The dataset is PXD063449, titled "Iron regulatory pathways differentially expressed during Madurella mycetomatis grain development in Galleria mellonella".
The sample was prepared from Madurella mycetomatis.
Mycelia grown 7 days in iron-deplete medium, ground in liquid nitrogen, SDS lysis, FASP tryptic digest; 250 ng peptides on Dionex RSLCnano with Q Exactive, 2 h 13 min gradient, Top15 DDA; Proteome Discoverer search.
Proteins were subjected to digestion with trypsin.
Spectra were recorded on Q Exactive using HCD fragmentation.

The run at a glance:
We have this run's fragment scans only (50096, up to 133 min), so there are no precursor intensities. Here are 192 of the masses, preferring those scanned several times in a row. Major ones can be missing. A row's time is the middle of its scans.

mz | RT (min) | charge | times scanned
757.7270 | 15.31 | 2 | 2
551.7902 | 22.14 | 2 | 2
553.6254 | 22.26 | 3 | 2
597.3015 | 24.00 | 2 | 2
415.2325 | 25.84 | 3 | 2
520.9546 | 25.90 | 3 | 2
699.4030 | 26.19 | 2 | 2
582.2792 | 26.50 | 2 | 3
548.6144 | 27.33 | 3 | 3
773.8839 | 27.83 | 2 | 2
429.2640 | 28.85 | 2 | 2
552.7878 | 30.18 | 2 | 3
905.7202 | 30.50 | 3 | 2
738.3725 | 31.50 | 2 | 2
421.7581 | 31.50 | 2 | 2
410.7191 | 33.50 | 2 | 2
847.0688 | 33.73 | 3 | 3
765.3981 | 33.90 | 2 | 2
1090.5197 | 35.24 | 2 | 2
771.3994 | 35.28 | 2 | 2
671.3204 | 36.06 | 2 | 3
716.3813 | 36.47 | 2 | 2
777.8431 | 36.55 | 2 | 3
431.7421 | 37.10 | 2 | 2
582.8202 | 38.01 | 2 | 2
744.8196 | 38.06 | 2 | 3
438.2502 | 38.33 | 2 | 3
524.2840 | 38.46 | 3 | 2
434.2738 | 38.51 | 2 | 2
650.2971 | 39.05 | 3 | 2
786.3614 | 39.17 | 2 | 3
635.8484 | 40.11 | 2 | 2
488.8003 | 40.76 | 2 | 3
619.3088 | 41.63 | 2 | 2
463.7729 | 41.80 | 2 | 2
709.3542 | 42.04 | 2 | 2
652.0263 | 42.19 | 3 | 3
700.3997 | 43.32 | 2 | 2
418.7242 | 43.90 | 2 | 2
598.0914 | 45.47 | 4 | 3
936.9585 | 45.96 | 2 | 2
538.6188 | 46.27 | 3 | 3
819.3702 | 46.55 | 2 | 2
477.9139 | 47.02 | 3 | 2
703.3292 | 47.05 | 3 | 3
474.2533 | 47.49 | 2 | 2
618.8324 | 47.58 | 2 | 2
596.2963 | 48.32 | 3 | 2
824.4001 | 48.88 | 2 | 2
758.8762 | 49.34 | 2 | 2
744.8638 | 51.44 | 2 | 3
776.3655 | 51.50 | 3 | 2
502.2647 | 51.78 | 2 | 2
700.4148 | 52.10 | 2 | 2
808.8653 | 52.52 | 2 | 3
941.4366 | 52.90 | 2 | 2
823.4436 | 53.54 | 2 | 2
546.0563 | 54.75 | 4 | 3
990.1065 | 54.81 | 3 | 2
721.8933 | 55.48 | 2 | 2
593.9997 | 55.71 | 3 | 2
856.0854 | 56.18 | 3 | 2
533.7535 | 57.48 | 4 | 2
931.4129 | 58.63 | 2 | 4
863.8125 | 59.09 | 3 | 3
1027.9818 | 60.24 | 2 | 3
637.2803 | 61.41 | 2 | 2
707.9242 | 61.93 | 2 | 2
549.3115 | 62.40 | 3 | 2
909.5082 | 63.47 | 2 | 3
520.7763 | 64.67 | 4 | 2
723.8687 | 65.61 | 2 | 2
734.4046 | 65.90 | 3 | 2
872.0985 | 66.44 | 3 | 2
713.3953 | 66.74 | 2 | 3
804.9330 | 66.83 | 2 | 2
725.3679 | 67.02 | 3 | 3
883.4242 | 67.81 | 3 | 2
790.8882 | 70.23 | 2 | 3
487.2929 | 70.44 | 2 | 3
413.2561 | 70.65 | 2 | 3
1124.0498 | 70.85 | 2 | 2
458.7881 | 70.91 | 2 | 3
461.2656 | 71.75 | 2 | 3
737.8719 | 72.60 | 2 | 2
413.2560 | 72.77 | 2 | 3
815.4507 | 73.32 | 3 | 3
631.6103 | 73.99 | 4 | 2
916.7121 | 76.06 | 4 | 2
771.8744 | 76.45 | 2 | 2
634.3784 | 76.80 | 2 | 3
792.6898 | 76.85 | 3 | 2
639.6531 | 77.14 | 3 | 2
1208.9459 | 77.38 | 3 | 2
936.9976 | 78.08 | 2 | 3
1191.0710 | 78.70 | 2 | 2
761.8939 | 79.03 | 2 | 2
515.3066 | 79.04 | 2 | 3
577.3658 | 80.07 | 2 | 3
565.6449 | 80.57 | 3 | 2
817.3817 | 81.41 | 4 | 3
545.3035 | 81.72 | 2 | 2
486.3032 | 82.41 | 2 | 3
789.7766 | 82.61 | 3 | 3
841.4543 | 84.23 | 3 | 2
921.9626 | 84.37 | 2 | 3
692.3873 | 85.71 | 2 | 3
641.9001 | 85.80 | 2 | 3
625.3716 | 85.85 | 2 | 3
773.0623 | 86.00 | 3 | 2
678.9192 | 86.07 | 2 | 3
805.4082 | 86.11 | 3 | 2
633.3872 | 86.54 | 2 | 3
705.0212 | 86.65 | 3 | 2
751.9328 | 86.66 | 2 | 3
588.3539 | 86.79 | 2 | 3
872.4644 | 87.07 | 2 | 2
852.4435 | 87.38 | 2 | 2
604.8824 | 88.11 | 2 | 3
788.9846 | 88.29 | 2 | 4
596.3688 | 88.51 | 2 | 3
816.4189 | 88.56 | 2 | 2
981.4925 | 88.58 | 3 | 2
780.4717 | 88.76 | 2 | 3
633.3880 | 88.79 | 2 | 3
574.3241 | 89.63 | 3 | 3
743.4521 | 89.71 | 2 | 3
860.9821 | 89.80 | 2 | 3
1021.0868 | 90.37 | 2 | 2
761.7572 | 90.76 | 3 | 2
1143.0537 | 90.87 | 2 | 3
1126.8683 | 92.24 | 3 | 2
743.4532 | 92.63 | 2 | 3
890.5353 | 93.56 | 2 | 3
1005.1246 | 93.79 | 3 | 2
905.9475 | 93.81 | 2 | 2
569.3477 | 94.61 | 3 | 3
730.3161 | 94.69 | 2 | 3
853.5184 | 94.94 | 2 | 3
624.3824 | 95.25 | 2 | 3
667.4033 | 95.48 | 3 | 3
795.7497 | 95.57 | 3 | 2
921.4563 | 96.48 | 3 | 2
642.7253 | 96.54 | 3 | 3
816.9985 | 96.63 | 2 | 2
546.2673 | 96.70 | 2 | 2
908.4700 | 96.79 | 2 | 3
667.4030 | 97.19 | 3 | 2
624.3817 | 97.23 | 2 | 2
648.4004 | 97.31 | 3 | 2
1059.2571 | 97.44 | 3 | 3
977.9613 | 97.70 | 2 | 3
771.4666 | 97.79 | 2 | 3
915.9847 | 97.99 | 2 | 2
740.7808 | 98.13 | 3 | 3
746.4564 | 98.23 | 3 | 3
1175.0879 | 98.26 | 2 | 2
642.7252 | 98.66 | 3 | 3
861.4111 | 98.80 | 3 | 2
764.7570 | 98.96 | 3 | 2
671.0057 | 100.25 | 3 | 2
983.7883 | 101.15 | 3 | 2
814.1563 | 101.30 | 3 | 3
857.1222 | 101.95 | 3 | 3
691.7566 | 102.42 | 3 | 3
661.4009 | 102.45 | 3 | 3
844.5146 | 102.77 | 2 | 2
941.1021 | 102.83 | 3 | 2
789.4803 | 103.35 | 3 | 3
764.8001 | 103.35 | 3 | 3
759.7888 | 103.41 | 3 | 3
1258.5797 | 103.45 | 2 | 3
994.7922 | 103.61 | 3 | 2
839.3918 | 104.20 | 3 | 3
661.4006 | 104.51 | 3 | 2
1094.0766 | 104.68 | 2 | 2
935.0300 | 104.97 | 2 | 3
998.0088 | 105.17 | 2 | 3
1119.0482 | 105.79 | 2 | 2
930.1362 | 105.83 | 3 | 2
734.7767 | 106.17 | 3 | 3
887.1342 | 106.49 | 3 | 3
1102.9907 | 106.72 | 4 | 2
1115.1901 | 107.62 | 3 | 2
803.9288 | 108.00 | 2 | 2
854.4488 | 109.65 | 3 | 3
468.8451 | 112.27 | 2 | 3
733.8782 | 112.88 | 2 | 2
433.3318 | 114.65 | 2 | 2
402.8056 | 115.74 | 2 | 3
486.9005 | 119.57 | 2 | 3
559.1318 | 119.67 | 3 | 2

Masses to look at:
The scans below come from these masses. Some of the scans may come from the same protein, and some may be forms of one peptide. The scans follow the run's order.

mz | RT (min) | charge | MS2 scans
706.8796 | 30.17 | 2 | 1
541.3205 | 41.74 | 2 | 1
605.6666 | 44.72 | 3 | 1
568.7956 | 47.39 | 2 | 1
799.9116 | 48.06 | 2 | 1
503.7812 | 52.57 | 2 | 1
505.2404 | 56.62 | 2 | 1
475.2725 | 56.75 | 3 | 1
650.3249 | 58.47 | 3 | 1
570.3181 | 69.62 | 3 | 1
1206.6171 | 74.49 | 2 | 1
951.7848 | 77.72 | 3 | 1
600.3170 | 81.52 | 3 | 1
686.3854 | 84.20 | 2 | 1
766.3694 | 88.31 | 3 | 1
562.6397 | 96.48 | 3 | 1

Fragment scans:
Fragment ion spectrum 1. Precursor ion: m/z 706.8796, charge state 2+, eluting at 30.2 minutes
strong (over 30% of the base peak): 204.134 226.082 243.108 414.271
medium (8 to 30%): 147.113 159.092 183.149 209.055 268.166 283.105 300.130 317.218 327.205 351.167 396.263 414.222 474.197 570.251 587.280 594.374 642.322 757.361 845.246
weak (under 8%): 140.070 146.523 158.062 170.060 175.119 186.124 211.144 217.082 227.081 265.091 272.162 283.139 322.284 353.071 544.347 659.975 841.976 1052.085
Labelled peaks:
  147.113 y1
  204.134 y2
  317.218 y3
  414.271 y4
  243.108 b2
  300.130 b3
  186.124 y2-H2O
  396.263 y4-H2O
  226.082 b2-NH3
  283.105 b3-NH3
  183.149 internal IP-CO
  211.144 internal IP
  268.166 internal PLG
  272.162 internal GIT
Leading candidate: NQGITGSNNIPLGK [90%]
Source protein: Branchpoint-bridging protein (MMYC01_207915, A0A175VUL0)

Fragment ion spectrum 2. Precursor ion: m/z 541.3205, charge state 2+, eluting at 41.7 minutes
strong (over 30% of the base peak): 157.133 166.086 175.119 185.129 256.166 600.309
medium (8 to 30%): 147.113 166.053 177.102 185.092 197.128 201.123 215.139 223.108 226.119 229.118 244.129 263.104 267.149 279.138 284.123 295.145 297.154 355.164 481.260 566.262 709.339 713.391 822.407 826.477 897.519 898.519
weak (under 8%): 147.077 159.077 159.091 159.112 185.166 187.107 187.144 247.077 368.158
Labelled peaks:
  175.119 y1
  600.309 y5
  713.391 y6
  826.477 y7
  897.519 y8
  185.129 b2
  256.166 b3
  157.133 a2
  226.119 internal PQ
  297.154 internal PQA
Leading candidate: ALALLPQAER [99%]
Source protein: holo-[acyl-carrier-protein] synthase (MMYC01_203875, A0A175W9E4)

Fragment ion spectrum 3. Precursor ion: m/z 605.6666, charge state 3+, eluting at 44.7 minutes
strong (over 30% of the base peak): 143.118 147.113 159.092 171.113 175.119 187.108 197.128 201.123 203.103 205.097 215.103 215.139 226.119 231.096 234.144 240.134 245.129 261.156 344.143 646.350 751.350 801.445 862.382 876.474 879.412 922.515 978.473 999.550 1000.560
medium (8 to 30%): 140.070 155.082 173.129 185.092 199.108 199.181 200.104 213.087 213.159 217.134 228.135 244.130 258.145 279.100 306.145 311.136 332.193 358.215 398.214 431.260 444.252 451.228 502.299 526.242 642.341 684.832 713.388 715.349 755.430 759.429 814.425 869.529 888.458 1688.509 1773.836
Labelled peaks:
  147.113 y1
  261.156 y2
  332.193 y3
  431.260 y4
  502.299 y5
  646.350 y7
  759.429 y8
  187.108 b2
  814.425 b8
  244.130 y2-NH3
Leading candidate: VSDKLVDGIEIGSAVANK [99%]
Source protein: Uncharacterized protein (MMYC01_208398, A0A175VWR4)

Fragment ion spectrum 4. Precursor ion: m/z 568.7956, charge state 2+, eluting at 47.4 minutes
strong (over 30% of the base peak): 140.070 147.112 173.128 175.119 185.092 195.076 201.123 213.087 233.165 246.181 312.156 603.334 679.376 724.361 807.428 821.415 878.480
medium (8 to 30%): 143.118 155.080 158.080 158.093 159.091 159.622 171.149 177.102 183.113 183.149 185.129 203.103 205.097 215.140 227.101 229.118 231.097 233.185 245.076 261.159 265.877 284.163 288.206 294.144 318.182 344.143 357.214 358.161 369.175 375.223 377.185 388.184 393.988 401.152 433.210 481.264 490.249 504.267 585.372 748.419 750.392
Labelled peaks:
  147.112 y1
  246.181 y2
  375.223 y3
  490.249 y4
  603.334 y5
  750.392 y6
  807.428 y7
  504.267 y9 2+
  231.097 b2
  357.214 y3-H2O
  213.087 b2-H2O
  312.156 b3-H2O
  369.175 b4-H2O
  203.103 a2
  318.182 internal GFL
  344.143 internal DEV
  358.161 internal LDE
  433.210 internal GFLD
Leading candidate: ETVGFLDEVK [99%]
Source protein: Cohesin subunit psc3 (MMYC01_206884, A0A175VZA9)

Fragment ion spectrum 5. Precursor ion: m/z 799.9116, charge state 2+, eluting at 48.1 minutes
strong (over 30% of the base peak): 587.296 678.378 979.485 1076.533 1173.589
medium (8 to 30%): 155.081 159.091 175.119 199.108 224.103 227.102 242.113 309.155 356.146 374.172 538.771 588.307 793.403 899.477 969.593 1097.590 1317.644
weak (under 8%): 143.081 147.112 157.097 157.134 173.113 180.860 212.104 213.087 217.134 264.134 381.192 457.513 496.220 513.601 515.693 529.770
Labelled peaks:
  175.119 y1
  678.378 y6
  793.403 y7
  979.485 y8
  1076.533 y9
  538.771 y9 2+
  1173.589 y10
  587.296 y10 2+
  1317.644 y12
  529.770 y9-H2O 2+
  157.134 a2
  155.081 internal PG
  224.103 internal PGS-H2O
  242.113 internal PGS
  381.192 internal PPW
  496.220 internal PPWD
  159.091 imm W
Leading candidate: LAPGSPPWDSTTITR [99%]
Source protein: holo-[acyl-carrier-protein] synthase (MMYC01_203875, A0A175W9E4)

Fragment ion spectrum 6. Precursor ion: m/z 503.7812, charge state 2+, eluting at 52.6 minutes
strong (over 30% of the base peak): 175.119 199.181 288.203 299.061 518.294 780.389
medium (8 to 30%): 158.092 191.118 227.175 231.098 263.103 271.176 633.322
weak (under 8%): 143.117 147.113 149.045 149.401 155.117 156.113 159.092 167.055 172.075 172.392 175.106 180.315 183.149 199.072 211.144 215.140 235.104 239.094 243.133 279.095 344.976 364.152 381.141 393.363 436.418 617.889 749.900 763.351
Labelled peaks:
  175.119 y1
  288.203 y2
  518.294 y4
  633.322 y5
  780.389 y6
  227.175 b2
  158.092 y1-NH3
  271.176 y2-NH3
  199.181 a2
  215.140 internal EL-CO
  231.098 internal TE
  243.133 internal EL
  263.103 internal FD
  364.152 internal FDT
Leading candidate: LIFDTELR [99%]
Source protein: Cohesin subunit psc3 (MMYC01_206884, A0A175VZA9)

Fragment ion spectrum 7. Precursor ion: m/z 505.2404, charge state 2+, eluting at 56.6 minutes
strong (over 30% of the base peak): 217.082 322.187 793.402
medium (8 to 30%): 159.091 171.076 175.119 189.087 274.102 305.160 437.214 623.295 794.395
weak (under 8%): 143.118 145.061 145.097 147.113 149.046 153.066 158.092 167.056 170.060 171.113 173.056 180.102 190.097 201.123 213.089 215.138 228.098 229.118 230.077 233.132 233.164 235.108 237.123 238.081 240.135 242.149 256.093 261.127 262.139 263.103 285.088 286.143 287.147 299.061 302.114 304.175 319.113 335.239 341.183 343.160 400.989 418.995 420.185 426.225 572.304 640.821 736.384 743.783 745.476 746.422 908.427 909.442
Labelled peaks:
  175.119 y1
  322.187 y2
  437.214 y3
  623.295 y4
  736.384 y5
  793.402 y6
  908.427 y7
  217.082 b2
  274.102 b3
  158.092 y1-NH3
  304.175 y2-H2O
  305.160 y2-NH3
  420.185 y3-NH3
  256.093 b3-H2O
  189.087 a2
  143.118 internal GL-CO
  145.061 internal DG-CO
  171.113 internal GL
  173.056 internal DG
  235.108 internal DF-CO
  263.103 internal DF
  302.114 internal WD
  159.091 imm W
Leading candidate: TDGLWDFR [99%]
Source protein: NADH dehydrogenase [ubiquinone] 1 beta subcomplex subunit 4 (MMYC01_205265, A0A175W2Z0)

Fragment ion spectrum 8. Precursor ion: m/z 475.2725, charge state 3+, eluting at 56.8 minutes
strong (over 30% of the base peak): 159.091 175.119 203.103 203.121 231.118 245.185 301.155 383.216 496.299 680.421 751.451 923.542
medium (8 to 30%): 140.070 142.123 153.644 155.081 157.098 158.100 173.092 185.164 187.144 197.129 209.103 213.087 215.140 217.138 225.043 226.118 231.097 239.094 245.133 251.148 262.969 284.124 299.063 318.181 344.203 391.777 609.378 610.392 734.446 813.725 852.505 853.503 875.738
Labelled peaks:
  175.119 y1
  383.216 y3
  496.299 y4
  609.378 y5
  680.421 y6
  751.451 y7
  852.505 y8
  923.542 y9
  157.098 b2
  853.503 y8 iso1
Leading candidate: GVLTEATAALLHAR at M+1 [99%]
Source protein: Cohesin subunit psc3 (MMYC01_206884, A0A175VZA9)

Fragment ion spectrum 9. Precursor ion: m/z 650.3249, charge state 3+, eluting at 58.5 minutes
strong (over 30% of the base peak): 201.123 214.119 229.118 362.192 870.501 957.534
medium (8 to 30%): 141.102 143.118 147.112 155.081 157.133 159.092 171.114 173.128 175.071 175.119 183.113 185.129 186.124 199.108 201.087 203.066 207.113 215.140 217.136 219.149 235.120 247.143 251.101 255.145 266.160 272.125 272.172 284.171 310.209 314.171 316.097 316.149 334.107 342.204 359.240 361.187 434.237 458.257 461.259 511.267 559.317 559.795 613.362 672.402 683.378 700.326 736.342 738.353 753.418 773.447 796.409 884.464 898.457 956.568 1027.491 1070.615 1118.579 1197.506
Labelled peaks:
  147.112 y1
  284.171 y2
  753.418 y7
  884.464 y8
  511.267 y9 2+
  1118.579 y10
  559.795 y10 2+
  203.066 b2
  334.107 b3
  266.160 y2-H2O
  316.097 b3-H2O
  175.071 a2
Leading candidate: DSMLAEIAPHMAEIGVHK [90%]
Source protein: Protein JSN1 (MMYC01_209176, A0A175VTW1)

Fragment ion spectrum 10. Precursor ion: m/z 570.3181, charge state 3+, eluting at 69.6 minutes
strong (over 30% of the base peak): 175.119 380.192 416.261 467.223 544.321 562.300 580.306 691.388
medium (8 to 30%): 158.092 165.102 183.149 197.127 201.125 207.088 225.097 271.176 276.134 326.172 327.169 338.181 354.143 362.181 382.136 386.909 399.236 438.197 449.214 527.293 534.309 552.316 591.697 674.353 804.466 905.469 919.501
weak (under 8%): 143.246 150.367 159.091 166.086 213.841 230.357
Labelled peaks:
  175.119 y1
  416.261 y3
  544.321 y4
  691.388 y5
  804.466 y6
  919.501 y7
  380.192 b3
  467.223 b4
  580.306 b5
  905.469 b8
  158.092 y1-NH3
  271.176 y2-NH3
  399.236 y3-NH3
  527.293 y4-NH3
  674.353 y5-NH3
  362.181 b3-H2O
  449.214 b4-H2O
  562.300 b5-H2O
  552.316 a5
  201.125 internal SL
  207.088 internal HS-H2O
  225.097 internal HS
  276.134 internal FQ
  326.172 internal PLD
  338.181 internal HSL
  354.143 internal EHS
Leading candidate: LEHSLPLDIFQQLR [99%]
Source protein: Cohesin subunit psc3 (MMYC01_206884, A0A175VZA9)

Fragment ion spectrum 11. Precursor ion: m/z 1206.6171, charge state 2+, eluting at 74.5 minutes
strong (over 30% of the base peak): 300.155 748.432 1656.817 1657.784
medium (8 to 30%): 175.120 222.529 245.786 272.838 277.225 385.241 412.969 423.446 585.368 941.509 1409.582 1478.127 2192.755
Labelled peaks:
  175.120 y1
  585.368 y5
  748.432 y6
  1656.817 y14
  300.155 b3
Leading candidate: LADLQNVYTEEGITDYPLISR at M+2 [90%]
Source protein: Cohesin subunit psc3 (MMYC01_206884, A0A175VZA9)

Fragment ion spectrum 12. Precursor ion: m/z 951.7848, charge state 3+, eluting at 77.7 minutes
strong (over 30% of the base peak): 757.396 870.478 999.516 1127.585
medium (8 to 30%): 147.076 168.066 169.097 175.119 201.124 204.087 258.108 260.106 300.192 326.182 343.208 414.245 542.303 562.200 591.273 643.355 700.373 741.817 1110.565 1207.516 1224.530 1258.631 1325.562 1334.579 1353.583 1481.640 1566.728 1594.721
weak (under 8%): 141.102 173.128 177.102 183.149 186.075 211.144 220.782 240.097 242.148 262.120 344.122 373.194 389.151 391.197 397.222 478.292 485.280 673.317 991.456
Labelled peaks:
  175.119 y1
  343.208 y3
  414.245 y4
  485.280 y5
  542.303 y6
  643.355 y7
  700.373 y8
  757.396 y9
  870.478 y10
  999.516 y11
  1127.585 y12
  1258.631 y13
  262.120 b3
  1224.530 b12
  1353.583 b13
  1481.640 b14
  1594.721 b15
  326.182 y3-NH3
  397.222 y4-NH3
  1110.565 y12-NH3
  1207.516 b12-NH3
  177.102 a2
  1566.728 a15
  141.102 internal AP-CO
  169.097 internal AP
  240.097 internal EQ-H2O
  242.148 internal QL
  258.108 internal EQ
  260.106 internal MQ
  373.194 internal QLM
  389.151 internal MQE
Leading candidate: FGGGGDAVDREYEQLMQELGGTGAAPAR at M+1 [99%]
Source protein: Branchpoint-bridging protein (MMYC01_207915, A0A175VUL0)

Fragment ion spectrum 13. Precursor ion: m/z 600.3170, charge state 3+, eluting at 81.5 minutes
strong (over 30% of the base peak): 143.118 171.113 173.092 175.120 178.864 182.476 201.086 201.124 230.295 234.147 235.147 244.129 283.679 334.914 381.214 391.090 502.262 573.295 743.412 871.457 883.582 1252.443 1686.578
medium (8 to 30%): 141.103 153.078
Labelled peaks:
  175.120 y1
  502.262 y4
  573.295 y5
  743.412 y7
  871.457 y8
  171.113 b2
  381.214 b4-H2O
  143.118 a2
Leading candidate: GLDIAVEMVQAVAPETR [90%]
Source protein: Cohesin subunit psc3 (MMYC01_206884, A0A175VZA9)

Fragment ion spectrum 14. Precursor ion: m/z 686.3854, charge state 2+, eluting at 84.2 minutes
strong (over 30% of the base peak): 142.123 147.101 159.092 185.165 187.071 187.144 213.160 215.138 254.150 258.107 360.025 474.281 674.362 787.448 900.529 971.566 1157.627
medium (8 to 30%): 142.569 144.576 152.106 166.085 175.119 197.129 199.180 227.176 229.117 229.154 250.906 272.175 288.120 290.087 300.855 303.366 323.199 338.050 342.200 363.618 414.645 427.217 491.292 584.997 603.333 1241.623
Labelled peaks:
  175.119 y1
  474.281 y3
  674.362 y5
  787.448 y6
  900.529 y7
  971.566 y8
  1157.627 y10
  215.138 b2
  197.129 b2-H2O
  254.150 b3-H2O
  187.144 a2
  187.071 internal GE
  199.180 internal LL-CO
  227.176 internal LL
  258.107 internal GEA
  288.120 internal TGE
  159.092 imm W
Leading candidate: LTGEALLAEWLR [99%]
Source protein: holo-[acyl-carrier-protein] synthase (MMYC01_203875, A0A175W9E4)

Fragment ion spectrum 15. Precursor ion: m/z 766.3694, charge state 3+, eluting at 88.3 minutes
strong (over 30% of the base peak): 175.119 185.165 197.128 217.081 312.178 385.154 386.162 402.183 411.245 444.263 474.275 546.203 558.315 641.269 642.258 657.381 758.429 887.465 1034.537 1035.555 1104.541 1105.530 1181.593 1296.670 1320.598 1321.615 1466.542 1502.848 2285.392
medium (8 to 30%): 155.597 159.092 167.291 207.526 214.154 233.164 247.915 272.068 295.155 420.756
Labelled peaks:
  175.119 y1
  312.178 y2
  411.245 y3
  558.315 y4
  657.381 y5
  758.429 y6
  887.465 y7
  1034.537 y8
  1181.593 y9
  402.183 b3
  295.155 y2-NH3
  385.154 b3-NH3
  641.269 b5-H2O
  642.258 b5-NH3
  214.154 a2
  217.081 internal TD
Leading candidate: QLC[Carbamidomethyl]QEQITDFFETVFVHR [99%]
Source protein: Cohesin subunit psc3 (MMYC01_206884, A0A175VZA9)

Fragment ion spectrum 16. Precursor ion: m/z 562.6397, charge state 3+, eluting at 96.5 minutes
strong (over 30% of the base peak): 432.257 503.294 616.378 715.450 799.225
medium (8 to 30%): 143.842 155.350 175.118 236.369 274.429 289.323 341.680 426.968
Labelled peaks:
  175.118 y1
  432.257 y4
  503.294 y5
  616.378 y6
  715.450 y7
Leading candidate: GNEESVLLEVLASAVR [90%]
Source protein: Cohesin subunit psc3 (MMYC01_206884, A0A175VZA9)

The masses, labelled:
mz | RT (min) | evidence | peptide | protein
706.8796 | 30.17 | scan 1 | NQGITGSNNIPLGK | Branchpoint-bridging protein (A0A175VUL0)
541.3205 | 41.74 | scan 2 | ALALLPQAER | holo-[acyl-carrier-protein] synthase (A0A175W9E4)
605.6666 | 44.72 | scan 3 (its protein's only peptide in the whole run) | VSDKLVDGIEIGSAVANK | Uncharacterized protein (A0A175VWR4) (rests on one peptide)
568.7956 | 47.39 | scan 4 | ETVGFLDEVK | Cohesin subunit psc3 (A0A175VZA9)
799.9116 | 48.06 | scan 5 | LAPGSPPWDSTTITR | holo-[acyl-carrier-protein] synthase (A0A175W9E4)
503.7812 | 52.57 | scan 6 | LIFDTELR | Cohesin subunit psc3 (A0A175VZA9)
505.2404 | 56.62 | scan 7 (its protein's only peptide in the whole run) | TDGLWDFR | NADH dehydrogenase [ubiquinone] 1 beta subcomplex subunit 4 (A0A175W2Z0) (rests on one peptide)
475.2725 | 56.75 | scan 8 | GVLTEATAALLHAR at M+1 | Cohesin subunit psc3 (A0A175VZA9)
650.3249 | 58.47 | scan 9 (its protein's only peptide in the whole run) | DSMLAEIAPHMAEIGVHK | Protein JSN1 (A0A175VTW1) (rests on one peptide)
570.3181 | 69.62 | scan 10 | LEHSLPLDIFQQLR | Cohesin subunit psc3 (A0A175VZA9)
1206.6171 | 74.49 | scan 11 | LADLQNVYTEEGITDYPLISR at M+2 | Cohesin subunit psc3 (A0A175VZA9)
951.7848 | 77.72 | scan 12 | FGGGGDAVDREYEQLMQELGGTGAAPAR at M+1 | Branchpoint-bridging protein (A0A175VUL0)
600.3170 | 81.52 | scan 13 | GLDIAVEMVQAVAPETR | Cohesin subunit psc3 (A0A175VZA9)
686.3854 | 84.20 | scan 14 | LTGEALLAEWLR | holo-[acyl-carrier-protein] synthase (A0A175W9E4)
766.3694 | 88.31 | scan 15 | QLC[Carbamidomethyl]QEQITDFFETVFVHR | Cohesin subunit psc3 (A0A175VZA9)
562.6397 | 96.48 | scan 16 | GNEESVLLEVLASAVR | Cohesin subunit psc3 (A0A175VZA9)

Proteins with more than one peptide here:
- Scans 1 and 12: 2 peptides of Branchpoint-bridging protein (MMYC01_207915, A0A175VUL0). These scans cover residues 5-18 and 383-410 of its 600 residues.
- Scans 2, 5 and 14: 3 peptides of holo-[acyl-carrier-protein] synthase (MMYC01_203875, A0A175W9E4). These scans cover residues 36-45, 74-88 and 223-234 of its 330 residues.
- Scans 4, 6, 8, 10, 11, 13, 15 and 16: 8 peptides of Cohesin subunit psc3 (MMYC01_206884, A0A175VZA9). These scans cover residues 210-230, 345-362, 479-486, 563-579, 635-650, 702-715, 739-752 and 1093-1102 of its 1229 residues.